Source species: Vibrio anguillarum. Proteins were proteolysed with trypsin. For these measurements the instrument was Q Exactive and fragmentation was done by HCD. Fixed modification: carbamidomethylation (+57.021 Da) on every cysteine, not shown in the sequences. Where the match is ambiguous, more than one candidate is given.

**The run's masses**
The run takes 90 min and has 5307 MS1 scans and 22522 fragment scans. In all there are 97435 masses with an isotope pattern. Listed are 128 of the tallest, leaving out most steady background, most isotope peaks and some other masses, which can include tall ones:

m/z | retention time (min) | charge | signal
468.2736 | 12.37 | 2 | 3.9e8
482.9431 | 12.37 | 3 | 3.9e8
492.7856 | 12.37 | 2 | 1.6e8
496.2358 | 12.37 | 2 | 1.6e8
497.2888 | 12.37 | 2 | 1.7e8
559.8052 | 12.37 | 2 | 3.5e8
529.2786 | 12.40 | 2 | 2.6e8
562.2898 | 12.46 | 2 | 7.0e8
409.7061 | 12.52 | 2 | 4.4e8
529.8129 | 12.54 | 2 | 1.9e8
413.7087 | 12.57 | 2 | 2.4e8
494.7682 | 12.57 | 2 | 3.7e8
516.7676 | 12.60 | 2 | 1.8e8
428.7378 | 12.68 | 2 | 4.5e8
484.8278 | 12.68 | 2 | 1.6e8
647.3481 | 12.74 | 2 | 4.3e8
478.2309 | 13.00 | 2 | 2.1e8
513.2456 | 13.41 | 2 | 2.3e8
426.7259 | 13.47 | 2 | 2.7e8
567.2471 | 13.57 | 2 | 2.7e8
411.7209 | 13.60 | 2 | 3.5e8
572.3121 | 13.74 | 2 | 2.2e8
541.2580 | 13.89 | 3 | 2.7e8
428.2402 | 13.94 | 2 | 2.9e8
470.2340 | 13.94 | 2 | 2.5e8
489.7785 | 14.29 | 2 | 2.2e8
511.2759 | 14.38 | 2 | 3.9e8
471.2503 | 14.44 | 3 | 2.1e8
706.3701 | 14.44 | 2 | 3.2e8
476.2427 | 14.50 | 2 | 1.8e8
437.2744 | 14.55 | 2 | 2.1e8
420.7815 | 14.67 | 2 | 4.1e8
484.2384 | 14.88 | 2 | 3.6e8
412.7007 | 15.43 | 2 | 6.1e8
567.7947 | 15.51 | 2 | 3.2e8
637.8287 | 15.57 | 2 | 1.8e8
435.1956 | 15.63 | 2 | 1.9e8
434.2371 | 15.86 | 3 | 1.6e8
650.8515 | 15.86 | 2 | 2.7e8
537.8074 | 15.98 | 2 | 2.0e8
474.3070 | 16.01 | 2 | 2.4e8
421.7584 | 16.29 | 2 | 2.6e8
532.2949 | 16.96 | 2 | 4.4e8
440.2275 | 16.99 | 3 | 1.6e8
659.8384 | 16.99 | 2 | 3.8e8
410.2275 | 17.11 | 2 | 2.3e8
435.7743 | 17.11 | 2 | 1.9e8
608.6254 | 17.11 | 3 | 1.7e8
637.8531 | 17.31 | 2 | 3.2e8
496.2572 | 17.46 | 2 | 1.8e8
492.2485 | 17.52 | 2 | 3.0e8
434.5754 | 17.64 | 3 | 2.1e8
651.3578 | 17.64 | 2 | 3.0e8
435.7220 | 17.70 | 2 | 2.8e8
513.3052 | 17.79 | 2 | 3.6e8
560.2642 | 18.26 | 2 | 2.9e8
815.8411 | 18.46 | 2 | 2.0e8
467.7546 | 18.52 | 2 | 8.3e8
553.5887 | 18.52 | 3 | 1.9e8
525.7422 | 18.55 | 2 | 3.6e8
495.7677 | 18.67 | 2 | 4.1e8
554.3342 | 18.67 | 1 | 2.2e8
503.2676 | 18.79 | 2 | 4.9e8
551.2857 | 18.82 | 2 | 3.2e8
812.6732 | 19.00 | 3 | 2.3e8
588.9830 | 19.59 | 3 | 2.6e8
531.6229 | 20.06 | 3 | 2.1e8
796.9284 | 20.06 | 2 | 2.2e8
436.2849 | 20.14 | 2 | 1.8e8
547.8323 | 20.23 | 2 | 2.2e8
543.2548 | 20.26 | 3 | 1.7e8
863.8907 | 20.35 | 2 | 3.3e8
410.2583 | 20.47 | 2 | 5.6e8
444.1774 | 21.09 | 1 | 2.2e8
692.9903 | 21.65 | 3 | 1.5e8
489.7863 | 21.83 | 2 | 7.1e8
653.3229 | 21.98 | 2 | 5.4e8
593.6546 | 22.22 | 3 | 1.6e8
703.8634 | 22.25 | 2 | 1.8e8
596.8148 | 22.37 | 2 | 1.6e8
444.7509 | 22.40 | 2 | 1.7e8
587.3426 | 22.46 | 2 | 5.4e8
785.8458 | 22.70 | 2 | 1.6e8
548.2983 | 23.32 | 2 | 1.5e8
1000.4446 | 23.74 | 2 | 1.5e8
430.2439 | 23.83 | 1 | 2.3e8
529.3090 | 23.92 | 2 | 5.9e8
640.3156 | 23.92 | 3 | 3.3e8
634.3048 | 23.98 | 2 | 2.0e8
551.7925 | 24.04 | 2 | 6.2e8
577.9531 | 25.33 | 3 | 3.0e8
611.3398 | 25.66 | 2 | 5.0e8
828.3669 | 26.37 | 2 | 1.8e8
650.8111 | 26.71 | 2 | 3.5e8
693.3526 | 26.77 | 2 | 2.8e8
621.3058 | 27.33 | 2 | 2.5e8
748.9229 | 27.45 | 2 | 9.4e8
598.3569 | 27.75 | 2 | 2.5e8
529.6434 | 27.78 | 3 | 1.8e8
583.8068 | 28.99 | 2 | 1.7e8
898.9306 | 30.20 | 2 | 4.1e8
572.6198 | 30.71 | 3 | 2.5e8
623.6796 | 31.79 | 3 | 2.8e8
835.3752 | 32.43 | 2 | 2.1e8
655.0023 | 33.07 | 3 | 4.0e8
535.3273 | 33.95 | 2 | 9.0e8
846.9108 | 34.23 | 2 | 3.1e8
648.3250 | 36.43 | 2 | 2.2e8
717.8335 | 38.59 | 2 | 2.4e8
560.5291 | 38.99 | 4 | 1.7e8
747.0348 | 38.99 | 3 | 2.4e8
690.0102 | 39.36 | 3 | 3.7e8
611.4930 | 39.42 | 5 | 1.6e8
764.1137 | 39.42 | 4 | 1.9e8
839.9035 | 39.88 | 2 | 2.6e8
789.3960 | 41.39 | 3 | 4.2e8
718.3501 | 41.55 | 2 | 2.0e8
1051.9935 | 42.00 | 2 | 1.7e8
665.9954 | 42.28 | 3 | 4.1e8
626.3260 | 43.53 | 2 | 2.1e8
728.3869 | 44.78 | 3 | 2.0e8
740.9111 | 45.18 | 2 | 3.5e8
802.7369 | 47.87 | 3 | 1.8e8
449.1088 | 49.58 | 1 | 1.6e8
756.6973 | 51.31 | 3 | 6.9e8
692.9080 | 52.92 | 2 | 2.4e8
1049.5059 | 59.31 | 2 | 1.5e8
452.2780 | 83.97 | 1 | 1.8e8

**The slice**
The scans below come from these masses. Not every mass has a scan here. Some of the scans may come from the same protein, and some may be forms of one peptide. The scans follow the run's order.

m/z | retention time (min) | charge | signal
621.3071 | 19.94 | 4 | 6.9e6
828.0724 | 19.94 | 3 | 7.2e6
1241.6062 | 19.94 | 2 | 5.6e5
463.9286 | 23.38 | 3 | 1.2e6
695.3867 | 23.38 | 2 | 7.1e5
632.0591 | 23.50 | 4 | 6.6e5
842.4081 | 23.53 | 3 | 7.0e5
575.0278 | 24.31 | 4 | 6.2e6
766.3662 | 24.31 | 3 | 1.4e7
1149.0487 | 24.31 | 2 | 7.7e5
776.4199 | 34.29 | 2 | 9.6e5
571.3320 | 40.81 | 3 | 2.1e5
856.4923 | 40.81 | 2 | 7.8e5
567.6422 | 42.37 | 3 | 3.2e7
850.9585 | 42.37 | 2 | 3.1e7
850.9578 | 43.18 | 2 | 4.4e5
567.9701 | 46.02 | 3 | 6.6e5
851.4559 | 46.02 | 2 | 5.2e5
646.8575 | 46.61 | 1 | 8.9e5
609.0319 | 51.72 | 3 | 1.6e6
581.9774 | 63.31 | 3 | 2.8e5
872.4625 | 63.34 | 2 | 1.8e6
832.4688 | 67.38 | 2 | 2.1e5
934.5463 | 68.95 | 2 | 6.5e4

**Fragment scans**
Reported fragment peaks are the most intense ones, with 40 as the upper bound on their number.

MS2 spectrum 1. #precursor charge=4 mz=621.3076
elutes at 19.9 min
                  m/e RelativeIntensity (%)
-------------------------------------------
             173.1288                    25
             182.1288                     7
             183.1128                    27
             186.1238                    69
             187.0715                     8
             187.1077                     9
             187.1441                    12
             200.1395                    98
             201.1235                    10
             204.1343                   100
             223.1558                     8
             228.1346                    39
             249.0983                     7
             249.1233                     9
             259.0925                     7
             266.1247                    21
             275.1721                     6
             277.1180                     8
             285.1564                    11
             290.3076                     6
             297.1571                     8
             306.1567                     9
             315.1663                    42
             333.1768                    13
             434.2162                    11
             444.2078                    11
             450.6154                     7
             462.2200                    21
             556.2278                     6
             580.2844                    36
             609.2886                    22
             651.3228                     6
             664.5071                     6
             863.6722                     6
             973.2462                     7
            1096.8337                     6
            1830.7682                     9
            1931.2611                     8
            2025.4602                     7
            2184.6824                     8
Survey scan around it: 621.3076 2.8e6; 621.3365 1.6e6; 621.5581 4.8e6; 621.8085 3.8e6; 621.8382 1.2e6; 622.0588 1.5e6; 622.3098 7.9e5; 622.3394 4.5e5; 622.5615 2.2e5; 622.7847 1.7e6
Marked peaks: y2 +GK (204.1343) | y3 +E (333.1768) | y4 +E (462.2200) | y5 +F (609.2886) | b2 +GK (186.1238) | b3 +E (315.1663) | b5 +QH (580.2844) | y2-NH3 (187.1077) | y4-H2O (444.2078) | b3-H2O (297.1571) | internal IS-CO (173.1288) | internal IS-H2O (183.1128) | internal DA (187.0715) | internal QV-CO (200.1395) | internal IS (201.1235) | internal QV (228.1346) | internal FE-CO (249.1233) | internal EE (259.0925) | internal QH (266.1247) | internal FE (277.1180) | internal PAH (306.1567) | internal PAHQ (434.2162)
ID: GKEQHISIPAHQVDADFFEEGK - 90%
Protein: Glutamine synthetase (EAY07_11775, A0AAW4AY73)

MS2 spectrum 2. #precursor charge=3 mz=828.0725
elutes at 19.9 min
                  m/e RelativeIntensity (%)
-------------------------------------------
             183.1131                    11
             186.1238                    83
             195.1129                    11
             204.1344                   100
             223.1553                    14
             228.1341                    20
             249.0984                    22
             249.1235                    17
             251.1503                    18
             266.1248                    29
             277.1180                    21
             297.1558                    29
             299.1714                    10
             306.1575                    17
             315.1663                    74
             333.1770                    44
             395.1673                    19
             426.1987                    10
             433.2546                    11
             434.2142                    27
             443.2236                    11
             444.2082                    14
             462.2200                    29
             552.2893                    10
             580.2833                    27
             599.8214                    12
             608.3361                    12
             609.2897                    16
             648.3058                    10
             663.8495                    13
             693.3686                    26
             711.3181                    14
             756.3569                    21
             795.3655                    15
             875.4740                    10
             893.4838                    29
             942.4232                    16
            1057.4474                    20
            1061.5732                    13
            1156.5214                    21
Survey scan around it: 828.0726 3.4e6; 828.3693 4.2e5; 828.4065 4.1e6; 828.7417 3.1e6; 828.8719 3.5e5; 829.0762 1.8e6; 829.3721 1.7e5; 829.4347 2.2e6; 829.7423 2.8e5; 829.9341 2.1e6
Same neutral mass as scan 1, in a different charge state and at about the same time. Shared peaks include that scan's b2, b3, b5, y2, y3, y4 and y5.
Marked peaks: y2 +GK (204.1344) | y3 +E (333.1770) | y4 +E (462.2200) | y5 +F (609.2897) | y6 +F (756.3569) | y8 +AD (942.4232) | y9 +D (1057.4474) | y10 +V (1156.5214) | y12^2 +HQ (711.3181) | y14^2 +PA (795.3655) | b2 +GK (186.1238) | b3 +E (315.1663) | b4 +Q (443.2236) | b5 +H (580.2833) | b6 +I (693.3686) | b8 +SI (893.4838) | b10 +PA (1061.5732) | b11^2 +H (599.8214) | b12^2 +Q (663.8495) | y4-H2O (444.2082) | b3-H2O (297.1558) | b4-NH3 (426.1987) | b8-H2O (875.4740) | a5 (552.2893) | internal HI-CO (223.1553) | internal QV (228.1341) | internal FE-CO (249.1235) | internal HI (251.1503) | internal QH (266.1248) | internal FE (277.1180) | internal PAH (306.1575) | internal EQH (395.1673) | internal PAHQ (434.2142) | internal PAHQVD (648.3058)
ID: GKEQHISIPAHQVDADFFEEGK - 99%
Protein: Glutamine synthetase (EAY07_11775, A0AAW4AY73)

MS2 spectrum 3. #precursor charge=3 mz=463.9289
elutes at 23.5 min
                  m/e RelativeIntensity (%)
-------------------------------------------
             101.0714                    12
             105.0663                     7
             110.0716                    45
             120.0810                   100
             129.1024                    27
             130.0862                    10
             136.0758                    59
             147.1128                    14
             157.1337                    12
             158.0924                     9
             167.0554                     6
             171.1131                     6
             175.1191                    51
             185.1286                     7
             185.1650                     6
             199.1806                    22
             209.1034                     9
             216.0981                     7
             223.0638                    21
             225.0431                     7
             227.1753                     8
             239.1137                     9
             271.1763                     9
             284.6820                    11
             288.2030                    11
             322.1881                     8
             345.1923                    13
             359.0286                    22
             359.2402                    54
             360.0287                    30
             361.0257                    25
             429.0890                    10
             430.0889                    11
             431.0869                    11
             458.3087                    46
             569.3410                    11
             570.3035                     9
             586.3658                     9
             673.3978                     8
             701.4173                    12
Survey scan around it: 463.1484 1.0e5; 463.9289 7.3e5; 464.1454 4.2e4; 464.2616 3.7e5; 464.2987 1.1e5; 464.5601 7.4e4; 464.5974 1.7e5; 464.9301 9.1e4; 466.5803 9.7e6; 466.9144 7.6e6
Marked peaks: y1 +R (175.1191) | y2 +L (288.2030) | y3 +A (359.2402) | y4 +V (458.3087) | y5 +Q (586.3658) | y6 +S (673.3978) | b2 +IA (185.1286) | b3 +H (322.1881) | b5 +TF (570.3035) | y1-NH3 (158.0924) | y2-NH3 (271.1763) | y5-NH3 (569.3410) | a2 (157.1337) | internal VA (171.1131) | internal AH (209.1034) | internal SQ (216.0981) | internal HT (239.1137) | imm(Q) (101.0714) | imm(H) (110.0716) | imm(F) (120.0810)
ID: IAHTFFSQVALR - 99%
Protein: Succinylglutamate desuccinylase/aspartoacylase family protein (EAY46_05260, A0AAW4BA08)

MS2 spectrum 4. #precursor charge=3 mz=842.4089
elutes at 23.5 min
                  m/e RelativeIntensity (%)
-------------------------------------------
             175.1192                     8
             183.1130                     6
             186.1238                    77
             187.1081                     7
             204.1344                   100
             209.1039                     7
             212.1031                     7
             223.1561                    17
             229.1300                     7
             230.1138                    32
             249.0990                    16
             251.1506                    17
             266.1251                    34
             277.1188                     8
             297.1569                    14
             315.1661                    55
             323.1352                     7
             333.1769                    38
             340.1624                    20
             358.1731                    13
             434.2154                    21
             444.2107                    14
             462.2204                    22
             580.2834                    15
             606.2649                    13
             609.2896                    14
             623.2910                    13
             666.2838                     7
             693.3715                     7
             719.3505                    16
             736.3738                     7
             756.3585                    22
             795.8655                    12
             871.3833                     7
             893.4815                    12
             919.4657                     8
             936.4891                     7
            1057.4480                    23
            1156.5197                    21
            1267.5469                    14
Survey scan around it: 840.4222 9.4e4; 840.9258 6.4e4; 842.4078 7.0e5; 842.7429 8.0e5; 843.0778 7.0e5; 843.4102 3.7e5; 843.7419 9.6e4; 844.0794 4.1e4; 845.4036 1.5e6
Against scan 1, this peptide measures about 43.00 Da heavier. The peaks in common include scan 1's y2, y3, y4 and y5. Moved by the same mass: that scan's b2 to 229.1300, b3 to 358.1731, b5 to 623.2910.
Marked peaks: y2 +GK (204.1344) | y3 +E (333.1769) | y4 +E (462.2204) | y5 +F (609.2896) | y6 +F (756.3585) | y7 +D (871.3833) | y9 +DA (1057.4480) | y10 +V (1156.5197) | b2 +[+43.0058]-GK (229.1300) | b3 +E (358.1731) | b5 +QH (623.2910) | b6 +I (736.3738) | b8 +SI (936.4891) | y2-H2O (186.1238) | y2-NH3 (187.1081) | y3-H2O (315.1661) | y4-H2O (444.2107) | y11-NH3 (1267.5469) | b2-NH3 (212.1031) | b3-H2O (340.1624) | b5-NH3 (606.2649) | b6-NH3 (719.3505) | b8-NH3 (919.4657) | internal AH (209.1039) | internal HI-CO (223.1561) | internal HI (251.1506) | internal QH (266.1251) | internal FE (277.1188) | internal PAHQ (434.2154)
ID: [+43.0058]-GKEQHISIPAHQVDADFFEEGK - 85% or anything else - 15%
Protein: Glutamine synthetase (EAY07_11775, A0AAW4AY73)

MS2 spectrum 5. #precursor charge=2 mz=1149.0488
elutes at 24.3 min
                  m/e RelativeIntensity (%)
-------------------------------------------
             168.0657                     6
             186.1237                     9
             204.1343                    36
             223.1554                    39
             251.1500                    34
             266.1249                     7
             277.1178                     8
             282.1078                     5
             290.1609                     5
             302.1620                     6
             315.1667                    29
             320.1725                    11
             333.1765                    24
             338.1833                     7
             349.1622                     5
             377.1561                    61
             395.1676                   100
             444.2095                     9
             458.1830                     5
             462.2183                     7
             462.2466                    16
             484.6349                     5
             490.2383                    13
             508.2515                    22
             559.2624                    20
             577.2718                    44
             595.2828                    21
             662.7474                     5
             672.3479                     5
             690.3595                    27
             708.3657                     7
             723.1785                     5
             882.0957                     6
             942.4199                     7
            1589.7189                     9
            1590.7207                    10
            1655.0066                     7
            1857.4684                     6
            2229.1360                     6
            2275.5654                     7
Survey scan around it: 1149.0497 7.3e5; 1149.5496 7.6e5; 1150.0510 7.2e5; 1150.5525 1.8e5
Compared with scan 2, this peptide measures about 185.11 Da lighter. Recurring here: that scan's y2, y3, y4 and y8. Moved by the same mass: that scan's b5 to 395.1676 (b3 here), b6 to 508.2515 (b4 here), b8 to 708.3657 (b6 here).
Marked peaks: y2 +GK (204.1343) | y3 +E (333.1765) | y4 +E (462.2183) | y8 (942.4199) | y14 (1589.7189) | b3 +EQH (395.1676) | b4 +I (508.2515) | b5 +S (595.2828) | b6 +I (708.3657) | y2-H2O (186.1237) | y3-H2O (315.1667) | y4-H2O (444.2095) | b3-H2O (377.1561) | b4-H2O (490.2383) | b5-H2O (577.2718) | b6-H2O (690.3595) | internal HI-CO (223.1554) | internal HI (251.1500) | internal QH (266.1249) | internal FE (277.1178) | internal HIS-H2O (320.1725) | internal HIS (338.1833) | y14 M+1 (1590.7207)
ID: EQHISIPAHQVDADFFEEGK - 90%
Protein: Glutamine synthetase (EAY07_11775, A0AAW4AY73)

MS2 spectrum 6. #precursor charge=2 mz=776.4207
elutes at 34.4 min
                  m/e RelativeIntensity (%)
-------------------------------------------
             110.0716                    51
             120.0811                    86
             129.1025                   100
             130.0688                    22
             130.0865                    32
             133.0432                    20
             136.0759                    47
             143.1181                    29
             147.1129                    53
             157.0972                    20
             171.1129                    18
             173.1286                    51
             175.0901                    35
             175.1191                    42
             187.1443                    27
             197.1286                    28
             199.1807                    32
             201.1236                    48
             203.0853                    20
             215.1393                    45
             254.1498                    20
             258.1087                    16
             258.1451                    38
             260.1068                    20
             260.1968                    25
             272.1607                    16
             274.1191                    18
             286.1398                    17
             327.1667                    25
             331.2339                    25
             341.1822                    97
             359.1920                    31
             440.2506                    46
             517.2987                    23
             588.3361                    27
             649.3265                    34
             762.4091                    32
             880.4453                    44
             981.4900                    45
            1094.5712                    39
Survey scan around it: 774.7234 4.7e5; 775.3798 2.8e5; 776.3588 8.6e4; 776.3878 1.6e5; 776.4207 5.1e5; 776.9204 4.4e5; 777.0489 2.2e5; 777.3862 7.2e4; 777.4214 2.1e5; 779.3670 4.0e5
Marked peaks: y1 +K (147.1129) | y2 +L (260.1968) | y3 +A (331.2339) | y5 +GE (517.2987) | y6 +A (588.3361) | y8 +YE (880.4453) | y9 +T (981.4900) | y10 +L (1094.5712) | b3 +SGI (258.1451) | b4 +T (359.1920) | y1-H2O (129.1025) | y1-NH3 (130.0865) | b4-H2O (341.1822) | b5-H2O (440.2506) | internal GIT-H2O (254.1498) | internal EAG (258.1087) | internal GIT (272.1607) | imm(Y) (136.0759)
ID: SGITVLTYEAGEALK - 99%
Protein: Succinylglutamate desuccinylase/aspartoacylase family protein (EAY46_05260, A0AAW4BA08)

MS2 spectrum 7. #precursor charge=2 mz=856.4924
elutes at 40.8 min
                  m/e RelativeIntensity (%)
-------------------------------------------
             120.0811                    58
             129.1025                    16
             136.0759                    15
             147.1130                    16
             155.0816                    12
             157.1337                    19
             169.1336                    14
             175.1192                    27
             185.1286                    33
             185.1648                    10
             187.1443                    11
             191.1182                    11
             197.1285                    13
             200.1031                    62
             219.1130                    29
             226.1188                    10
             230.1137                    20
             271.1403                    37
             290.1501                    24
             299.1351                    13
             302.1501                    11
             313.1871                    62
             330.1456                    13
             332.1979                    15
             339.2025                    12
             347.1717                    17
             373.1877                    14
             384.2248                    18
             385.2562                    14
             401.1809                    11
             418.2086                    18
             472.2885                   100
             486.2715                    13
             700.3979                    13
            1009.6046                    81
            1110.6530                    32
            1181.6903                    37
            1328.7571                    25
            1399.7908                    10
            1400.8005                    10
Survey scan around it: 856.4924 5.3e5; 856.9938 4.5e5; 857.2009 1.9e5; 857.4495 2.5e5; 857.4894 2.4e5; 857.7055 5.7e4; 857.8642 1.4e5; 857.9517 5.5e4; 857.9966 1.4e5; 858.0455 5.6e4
Marked peaks: y1 +R (175.1192) | y3 +PL (385.2562) | y4 +S (472.2885) | y6 +ID (700.3979) | y9 +PVI (1009.6046) | y10 +T (1110.6530) | y11 +A (1181.6903) | y12 +F (1328.7571) | y13 +A (1399.7908) | b2 +IA (185.1286) | b3 +Q (313.1871) | b4 +A (384.2248) | a2 (157.1337) | internal PV-CO (169.1336) | internal AF-CO (191.1182) | internal PV (197.1285) | internal AQ (200.1031) | internal AF (219.1130) | internal AQA (271.1403) | internal AFA (290.1501) | internal QAF (347.1717) | internal AQAF (418.2086) | imm(F) (120.0811) | y13 M+1 (1400.8005)
ID: IAQAFATPVIIDSPLR - 99%
Protein: Succinylglutamate desuccinylase/aspartoacylase family protein (EAY46_05260, A0AAW4BA08)

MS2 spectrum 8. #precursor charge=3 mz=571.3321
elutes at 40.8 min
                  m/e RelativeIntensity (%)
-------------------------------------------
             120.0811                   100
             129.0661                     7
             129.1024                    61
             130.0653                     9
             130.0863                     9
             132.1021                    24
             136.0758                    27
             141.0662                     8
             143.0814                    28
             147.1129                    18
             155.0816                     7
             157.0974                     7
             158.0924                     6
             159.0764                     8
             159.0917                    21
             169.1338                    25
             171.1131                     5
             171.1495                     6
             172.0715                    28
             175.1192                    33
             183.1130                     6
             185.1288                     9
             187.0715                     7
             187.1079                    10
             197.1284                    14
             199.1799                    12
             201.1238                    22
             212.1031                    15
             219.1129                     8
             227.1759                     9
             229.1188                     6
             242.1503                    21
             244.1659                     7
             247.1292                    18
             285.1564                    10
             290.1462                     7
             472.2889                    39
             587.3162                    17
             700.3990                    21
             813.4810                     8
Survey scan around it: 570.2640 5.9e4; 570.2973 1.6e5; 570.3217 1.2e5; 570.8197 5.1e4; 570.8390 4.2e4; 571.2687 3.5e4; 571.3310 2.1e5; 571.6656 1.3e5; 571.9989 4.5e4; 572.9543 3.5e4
Same neutral mass as scan 7, in a different charge state and at about the same time. Recurring here: scan 7's b2, y1, y4 and y6.
Marked peaks: y1 +R (175.1192) | y4 +SPL (472.2889) | y5 +D (587.3162) | y6 +I (700.3990) | y7 +I (813.4810) | b2 +IA (185.1288) | y1-NH3 (158.0924) | y5-H2O^2 (285.1564) | imm(F) (120.0811)
ID: IAQAFATPVIIDSPLR - 90%
Protein: Succinylglutamate desuccinylase/aspartoacylase family protein (EAY46_05260, A0AAW4BA08)

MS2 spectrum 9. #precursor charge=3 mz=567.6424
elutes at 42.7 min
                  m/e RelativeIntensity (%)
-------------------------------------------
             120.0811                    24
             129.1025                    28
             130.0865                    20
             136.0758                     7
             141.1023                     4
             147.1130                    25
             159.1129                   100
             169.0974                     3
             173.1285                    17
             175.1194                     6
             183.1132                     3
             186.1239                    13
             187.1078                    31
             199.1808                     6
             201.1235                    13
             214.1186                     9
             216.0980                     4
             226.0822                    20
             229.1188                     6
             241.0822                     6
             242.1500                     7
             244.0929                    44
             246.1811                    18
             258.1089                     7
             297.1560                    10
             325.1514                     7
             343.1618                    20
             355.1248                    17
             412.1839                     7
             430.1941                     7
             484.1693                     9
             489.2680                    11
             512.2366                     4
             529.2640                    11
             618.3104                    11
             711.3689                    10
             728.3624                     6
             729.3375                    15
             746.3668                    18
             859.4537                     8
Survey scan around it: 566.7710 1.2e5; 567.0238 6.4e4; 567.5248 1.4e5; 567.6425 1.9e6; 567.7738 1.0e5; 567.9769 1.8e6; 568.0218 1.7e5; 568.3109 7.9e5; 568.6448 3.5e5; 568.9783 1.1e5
Marked peaks: y1 +K (147.1130) | y2 +V (246.1811) | y4 +NE (489.2680) | y5 +E (618.3104) | y6 +Q (746.3668) | y7 +I (859.4537) | b2 +SV (187.1078) | b4 +EN (430.1941) | b5 +V (529.2640) | y1-H2O (129.1025) | y1-NH3 (130.0865) | y6-H2O (728.3624) | y6-NH3 (729.3375) | b2-H2O (169.0974) | b4-H2O (412.1839) | b5-NH3 (512.2366) | b7-H2O (711.3689) | a2 (159.1129) | internal LS-CO (173.1285) | internal LS-H2O (183.1132) | internal NV-CO (186.1239) | internal LS (201.1235) | internal NV (214.1186) | internal EN-CO (216.0980) | internal EN-H2O (226.0822) | internal VE (229.1188) | internal IQ (242.1500) | internal EN (244.0929) | internal QE (258.1089) | internal VEN-H2O (325.1514) | internal VEN (343.1618)
ID: SVENVLSLIQENEVK - 99%
Protein: Glutamine synthetase (EAY07_11775, A0AAW4AY73)

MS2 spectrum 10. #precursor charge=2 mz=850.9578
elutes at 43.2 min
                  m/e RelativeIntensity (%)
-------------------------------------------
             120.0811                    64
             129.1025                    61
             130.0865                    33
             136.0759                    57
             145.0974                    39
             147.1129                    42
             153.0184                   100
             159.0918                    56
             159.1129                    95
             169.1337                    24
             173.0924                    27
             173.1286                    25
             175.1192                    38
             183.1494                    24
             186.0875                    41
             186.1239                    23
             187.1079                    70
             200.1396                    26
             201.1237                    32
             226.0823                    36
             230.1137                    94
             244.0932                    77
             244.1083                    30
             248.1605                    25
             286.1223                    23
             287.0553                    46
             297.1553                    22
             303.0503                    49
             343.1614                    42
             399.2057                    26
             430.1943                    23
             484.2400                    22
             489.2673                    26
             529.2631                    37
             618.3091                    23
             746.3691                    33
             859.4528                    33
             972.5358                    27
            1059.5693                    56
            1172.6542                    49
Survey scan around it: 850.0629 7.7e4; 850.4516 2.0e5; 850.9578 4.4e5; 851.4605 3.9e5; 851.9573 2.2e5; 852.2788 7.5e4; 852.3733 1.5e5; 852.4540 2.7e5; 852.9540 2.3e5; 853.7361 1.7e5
Same neutral mass as scan 9, in a different charge state. The peaks in common include that scan's b2, b4, b5, y1, y4, y5, y6 and y7.
Marked peaks: y1 +K (147.1129) | y4 +NEV (489.2673) | y5 +E (618.3091) | y6 +Q (746.3691) | y7 +I (859.4528) | y8 +L (972.5358) | y9 +S (1059.5693) | y10 +L (1172.6542) | b2 +SV (187.1079) | b4 +EN (430.1943) | b5 +V (529.2631) | y1-H2O (129.1025) | y1-NH3 (130.0865) | a2 (159.1129) | internal VEN (343.1614)
ID: SVENVLSLIQENEVK - 99%
Protein: Glutamine synthetase (EAY07_11775, A0AAW4AY73)

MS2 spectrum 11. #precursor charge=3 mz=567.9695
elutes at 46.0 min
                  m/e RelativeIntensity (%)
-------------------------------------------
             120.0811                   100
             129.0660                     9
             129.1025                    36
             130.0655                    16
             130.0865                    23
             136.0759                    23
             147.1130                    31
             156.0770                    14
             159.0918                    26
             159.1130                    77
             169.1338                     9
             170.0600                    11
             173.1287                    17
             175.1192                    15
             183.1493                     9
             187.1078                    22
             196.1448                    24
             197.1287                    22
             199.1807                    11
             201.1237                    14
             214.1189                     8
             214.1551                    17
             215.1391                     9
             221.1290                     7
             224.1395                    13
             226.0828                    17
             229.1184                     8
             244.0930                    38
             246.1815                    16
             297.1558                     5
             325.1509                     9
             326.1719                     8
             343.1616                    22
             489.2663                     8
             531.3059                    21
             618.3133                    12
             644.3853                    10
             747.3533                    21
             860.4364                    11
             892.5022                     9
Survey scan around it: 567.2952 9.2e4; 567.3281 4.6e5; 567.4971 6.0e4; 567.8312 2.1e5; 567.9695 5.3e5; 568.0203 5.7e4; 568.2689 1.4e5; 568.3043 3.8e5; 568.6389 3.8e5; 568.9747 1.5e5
Against scan 9, the neutral mass is about 0.98 Da heavier. Recurring here: that scan's b2, y1, y2, y4 and y5. Shifted by that mass: that scan's y6 to 747.3533, y7 to 860.4364.
Marked peaks: y1 +K (147.1130) | y2 +V (246.1815) | y4 +NE (489.2663) | y5 +E (618.3133) | y6 +Q[+0.9840] (747.3533) | y7 +I (860.4364) | b2 +SV (187.1078) | y1-H2O (129.1025) | y1-NH3 (130.0865) | a2 (159.1130) | internal VEN-H2O (325.1509) | internal VEN (343.1616)
ID: SVENVLSLIQ[+0.9840]ENEVK - 99%
Protein: Glutamine synthetase (EAY07_11775, A0AAW4AY73)

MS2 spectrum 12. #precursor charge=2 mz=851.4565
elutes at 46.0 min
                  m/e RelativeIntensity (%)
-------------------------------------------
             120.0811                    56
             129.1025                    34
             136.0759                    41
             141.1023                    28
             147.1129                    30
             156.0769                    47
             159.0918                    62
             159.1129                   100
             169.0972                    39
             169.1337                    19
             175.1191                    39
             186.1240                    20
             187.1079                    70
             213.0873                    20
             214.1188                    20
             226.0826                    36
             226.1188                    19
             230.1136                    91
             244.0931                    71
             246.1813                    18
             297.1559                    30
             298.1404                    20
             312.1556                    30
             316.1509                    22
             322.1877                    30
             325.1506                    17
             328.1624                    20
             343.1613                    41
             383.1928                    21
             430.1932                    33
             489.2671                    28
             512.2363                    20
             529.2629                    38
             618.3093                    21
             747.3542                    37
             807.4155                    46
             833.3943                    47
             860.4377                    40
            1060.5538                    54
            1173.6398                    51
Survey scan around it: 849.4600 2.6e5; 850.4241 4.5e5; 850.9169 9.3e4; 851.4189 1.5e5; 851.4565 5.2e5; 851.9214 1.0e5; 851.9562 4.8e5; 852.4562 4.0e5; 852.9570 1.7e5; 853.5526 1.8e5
The same neutral mass as scan 11, at another charge and at about the same time. Shared peaks include that scan's b2, y1, y2, y4, y5, y6 and y7.
Marked peaks: y1 +K (147.1129) | y2 +V (246.1813) | y4 +NE (489.2671) | y5 +E (618.3093) | y6 +Q[+0.9840] (747.3542) | y7 +I (860.4377) | y9 +SL (1060.5538) | y10 +L (1173.6398) | b2 +SV (187.1079) | b3 +E (316.1509) | b4 +N (430.1932) | b5 +V (529.2629) | y1-H2O (129.1025) | b2-H2O (169.0972) | b3-H2O (298.1404) | b5-NH3 (512.2363) | a2 (159.1129) | internal NV-CO (186.1240) | internal NV (214.1188) | internal EN-H2O (226.0826) | internal EN (244.0931) | internal VEN-H2O (325.1506) | internal VEN (343.1613)
ID: SVENVLSLIQ[+0.9840]ENEVK - 90%
Protein: Glutamine synthetase (EAY07_11775, A0AAW4AY73)

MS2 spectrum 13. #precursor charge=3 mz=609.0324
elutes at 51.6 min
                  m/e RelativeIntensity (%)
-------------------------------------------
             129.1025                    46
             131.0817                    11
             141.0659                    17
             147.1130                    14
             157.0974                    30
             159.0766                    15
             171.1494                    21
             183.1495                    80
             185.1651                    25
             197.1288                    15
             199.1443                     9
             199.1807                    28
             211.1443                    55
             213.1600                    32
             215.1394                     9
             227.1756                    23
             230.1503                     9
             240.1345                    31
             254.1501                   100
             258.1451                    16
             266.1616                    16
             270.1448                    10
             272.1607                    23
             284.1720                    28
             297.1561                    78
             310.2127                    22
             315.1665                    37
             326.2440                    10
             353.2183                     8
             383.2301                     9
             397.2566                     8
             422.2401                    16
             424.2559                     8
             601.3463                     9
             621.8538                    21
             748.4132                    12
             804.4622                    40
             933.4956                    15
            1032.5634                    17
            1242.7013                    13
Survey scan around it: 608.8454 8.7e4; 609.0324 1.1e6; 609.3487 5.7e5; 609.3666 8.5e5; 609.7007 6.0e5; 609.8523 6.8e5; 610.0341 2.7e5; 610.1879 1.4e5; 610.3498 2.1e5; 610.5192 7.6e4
Marked peaks: y1 +K (147.1130) | y2 +H (284.1720) | y3 +I (397.2566) | y5 +GF (601.3463) | y6 +F (748.4132) | y8 +NA (933.4956) | y9 +V (1032.5634) | y11 +PI (1242.7013) | y11^2 (621.8538) | b2 +GT (159.0766) | b3 +L (272.1607) | y1-H2O (129.1025) | y2-H2O (266.1616) | b2-H2O (141.0659) | b3-H2O (254.1501) | a2 (131.0817) | internal VPI (310.2127) | internal LIV (326.2440) | internal PIVN (424.2559)
ID: GTLIVVPIVNAFGFIHK - 99%
Protein: Succinylglutamate desuccinylase/aspartoacylase family protein (EAY46_05260, A0AAW4BA08)

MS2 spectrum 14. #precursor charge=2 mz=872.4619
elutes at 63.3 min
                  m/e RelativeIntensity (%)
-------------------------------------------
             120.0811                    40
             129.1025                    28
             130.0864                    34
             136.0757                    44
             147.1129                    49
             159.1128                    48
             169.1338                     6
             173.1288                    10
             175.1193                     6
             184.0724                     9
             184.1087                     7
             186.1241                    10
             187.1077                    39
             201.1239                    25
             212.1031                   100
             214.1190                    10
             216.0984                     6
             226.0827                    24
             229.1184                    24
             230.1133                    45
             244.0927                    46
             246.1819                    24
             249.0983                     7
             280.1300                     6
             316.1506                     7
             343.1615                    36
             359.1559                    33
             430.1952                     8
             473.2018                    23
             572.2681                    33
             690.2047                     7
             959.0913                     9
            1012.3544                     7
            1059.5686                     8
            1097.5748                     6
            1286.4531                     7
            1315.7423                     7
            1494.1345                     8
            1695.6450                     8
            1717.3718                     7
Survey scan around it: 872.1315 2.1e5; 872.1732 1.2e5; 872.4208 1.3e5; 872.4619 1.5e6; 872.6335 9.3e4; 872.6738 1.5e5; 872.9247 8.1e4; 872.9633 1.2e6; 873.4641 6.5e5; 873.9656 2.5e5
Against scan 9, the neutral mass is about 43.00 Da heavier. Recurring here: that scan's y1 and y2. Moved by the same mass: that scan's b2 to 230.1133, b4 to 473.2018, b5 to 572.2681.
Marked peaks: y1 +K (147.1129) | y2 +V (246.1819) | y9 (1059.5686) | b2 +[+43.0058]-SV (230.1133) | b3 +E (359.1559) | b4 +N (473.2018) | b5 +V (572.2681) | y1-H2O (129.1025) | y1-NH3 (130.0864) | b2-H2O (212.1031) | internal LS-CO (173.1288) | internal NV-CO (186.1241) | internal LS (201.1239) | internal NV (214.1190) | internal EN-CO (216.0984) | internal EN-H2O (226.0827) | internal VE (229.1184) | internal EN (244.0927) | internal VEN (343.1615)
ID: [+43.0058]-SVENVLSLIQENEVK - 90%
Protein: Glutamine synthetase (EAY07_11775, A0AAW4AY73)

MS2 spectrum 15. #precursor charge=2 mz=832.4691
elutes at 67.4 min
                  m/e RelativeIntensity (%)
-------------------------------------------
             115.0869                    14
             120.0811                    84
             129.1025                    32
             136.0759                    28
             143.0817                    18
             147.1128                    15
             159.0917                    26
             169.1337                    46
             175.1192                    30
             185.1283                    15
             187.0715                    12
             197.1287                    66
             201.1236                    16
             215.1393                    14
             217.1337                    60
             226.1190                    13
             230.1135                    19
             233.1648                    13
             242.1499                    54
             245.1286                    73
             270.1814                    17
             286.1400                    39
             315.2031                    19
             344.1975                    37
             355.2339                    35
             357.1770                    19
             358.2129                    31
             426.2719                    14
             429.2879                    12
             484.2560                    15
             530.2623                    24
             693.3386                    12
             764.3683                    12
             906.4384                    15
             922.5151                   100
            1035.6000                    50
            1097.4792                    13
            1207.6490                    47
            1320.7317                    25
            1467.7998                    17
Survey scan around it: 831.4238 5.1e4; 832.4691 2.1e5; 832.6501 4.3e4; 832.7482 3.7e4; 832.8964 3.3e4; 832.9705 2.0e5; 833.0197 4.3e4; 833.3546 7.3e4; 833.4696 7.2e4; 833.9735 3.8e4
Marked peaks: y1 +R (175.1192) | y8 (922.5151) | y9 +L (1035.6000) | y11 +GD (1207.6490) | y12 +L (1320.7317) | y13 +F (1467.7998) | b2 +VP (197.1287) | b3 +F (344.1975) | a2 (169.1337) | internal PF-CO (217.1337) | internal PF (245.1286) | internal LGD (286.1400) | internal PFL (358.2129) | internal PFLGD (530.2623) | imm(F) (120.0811) | imm(Y) (136.0759)
ID: VPFLGDLPGLGYLFR - 90%
Protein: Pilus (MSHA type) biogenesis protein MshL (mshL, A0ABR9Z668)

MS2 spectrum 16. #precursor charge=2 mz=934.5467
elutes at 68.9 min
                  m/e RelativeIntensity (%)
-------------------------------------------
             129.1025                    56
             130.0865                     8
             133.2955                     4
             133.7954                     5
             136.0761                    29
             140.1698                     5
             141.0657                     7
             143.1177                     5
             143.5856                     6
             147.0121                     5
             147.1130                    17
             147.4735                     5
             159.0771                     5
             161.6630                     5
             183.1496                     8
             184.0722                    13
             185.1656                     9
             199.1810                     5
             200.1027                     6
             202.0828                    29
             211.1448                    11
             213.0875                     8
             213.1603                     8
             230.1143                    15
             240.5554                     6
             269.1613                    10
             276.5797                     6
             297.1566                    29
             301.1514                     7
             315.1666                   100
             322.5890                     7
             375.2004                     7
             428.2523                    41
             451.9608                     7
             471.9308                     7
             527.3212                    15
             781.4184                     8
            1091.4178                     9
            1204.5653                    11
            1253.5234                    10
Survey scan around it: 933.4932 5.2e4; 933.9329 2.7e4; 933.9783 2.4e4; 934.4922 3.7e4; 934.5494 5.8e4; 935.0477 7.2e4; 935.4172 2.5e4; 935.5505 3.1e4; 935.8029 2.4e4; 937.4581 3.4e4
Marked peaks: y1 +K (147.1130) | b2 +[+43.0058]-GT (202.0828) | b3 +L (315.1666) | b4 +I (428.2523) | b5 +V (527.3212) | y1-H2O (129.1025) | y1-NH3 (130.0865) | b2-H2O (184.0722) | b3-H2O (297.1566) | internal PI-CO (183.1496) | internal IV-CO (185.1656) | internal PI (211.1448) | internal IV (213.1603)
ID: [+43.0058]-GTLIVVPIVNAFGFIHK - 40% or anything else - 60%
Protein: Succinylglutamate desuccinylase/aspartoacylase family protein (EAY46_05260, A0AAW4BA08), if the peptide is right

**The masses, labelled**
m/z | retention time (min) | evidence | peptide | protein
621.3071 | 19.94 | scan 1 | GKEQHISIPAHQVDADFFEEGK | Glutamine synthetase (A0AAW4AY73)
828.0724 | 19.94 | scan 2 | GKEQHISIPAHQVDADFFEEGK | Glutamine synthetase (A0AAW4AY73)
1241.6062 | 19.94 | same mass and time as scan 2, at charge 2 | GKEQHISIPAHQVDADFFEEGK | Glutamine synthetase (A0AAW4AY73)
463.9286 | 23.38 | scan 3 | IAHTFFSQVALR | Succinylglutamate desuccinylase/aspartoacylase family protein (A0AAW4BA08)
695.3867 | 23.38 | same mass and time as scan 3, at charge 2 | IAHTFFSQVALR | Succinylglutamate desuccinylase/aspartoacylase family protein (A0AAW4BA08)
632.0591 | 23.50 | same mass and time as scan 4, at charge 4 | [+43.0058]-GKEQHISIPAHQVDADFFEEGK | Glutamine synthetase (A0AAW4AY73)
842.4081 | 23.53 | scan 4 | [+43.0058]-GKEQHISIPAHQVDADFFEEGK | Glutamine synthetase (A0AAW4AY73)
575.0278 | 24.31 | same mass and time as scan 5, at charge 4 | EQHISIPAHQVDADFFEEGK | Glutamine synthetase (A0AAW4AY73)
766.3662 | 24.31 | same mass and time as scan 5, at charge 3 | EQHISIPAHQVDADFFEEGK | Glutamine synthetase (A0AAW4AY73)
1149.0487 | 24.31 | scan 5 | EQHISIPAHQVDADFFEEGK | Glutamine synthetase (A0AAW4AY73)
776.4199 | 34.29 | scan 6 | SGITVLTYEAGEALK | Succinylglutamate desuccinylase/aspartoacylase family protein (A0AAW4BA08)
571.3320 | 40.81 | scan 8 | IAQAFATPVIIDSPLR | Succinylglutamate desuccinylase/aspartoacylase family protein (A0AAW4BA08)
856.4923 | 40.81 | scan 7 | IAQAFATPVIIDSPLR | Succinylglutamate desuccinylase/aspartoacylase family protein (A0AAW4BA08)
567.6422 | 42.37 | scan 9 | SVENVLSLIQENEVK | Glutamine synthetase (A0AAW4AY73)
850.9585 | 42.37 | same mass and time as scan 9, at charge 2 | SVENVLSLIQENEVK | Glutamine synthetase (A0AAW4AY73)
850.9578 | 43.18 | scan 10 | SVENVLSLIQENEVK | Glutamine synthetase (A0AAW4AY73)
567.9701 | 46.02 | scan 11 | SVENVLSLIQ[+0.9840]ENEVK | Glutamine synthetase (A0AAW4AY73)
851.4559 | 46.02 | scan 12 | SVENVLSLIQ[+0.9840]ENEVK | Glutamine synthetase (A0AAW4AY73)
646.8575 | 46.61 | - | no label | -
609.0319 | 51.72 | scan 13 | GTLIVVPIVNAFGFIHK | Succinylglutamate desuccinylase/aspartoacylase family protein (A0AAW4BA08)
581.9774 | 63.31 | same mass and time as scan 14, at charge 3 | [+43.0058]-SVENVLSLIQENEVK | Glutamine synthetase (A0AAW4AY73)
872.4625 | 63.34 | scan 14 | [+43.0058]-SVENVLSLIQENEVK | Glutamine synthetase (A0AAW4AY73)
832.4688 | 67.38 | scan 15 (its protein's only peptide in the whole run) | VPFLGDLPGLGYLFR | mshL (rests on one peptide)
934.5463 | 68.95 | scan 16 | [+43.0058]-GTLIVVPIVNAFGFIHK (only a guess) | Succinylglutamate desuccinylase/aspartoacylase family protein (A0AAW4BA08), if the peptide is right

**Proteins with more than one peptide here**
- Scans 1, 2, 4, 5, 9, 10, 11, 12 and 14: 3 peptides of Glutamine synthetase (EAY07_11775, A0AAW4AY73). These scans cover residues 2-16 and 27-48 of its 469 residues.
- Scans 3, 6, 7, 8 and 13: 4 peptides of Succinylglutamate desuccinylase/aspartoacylase family protein (EAY46_05260, A0AAW4BA08). These scans cover residues 94-110, 136-147, 179-194 and 205-219 of its 365 residues. Scan 16 may belong here too.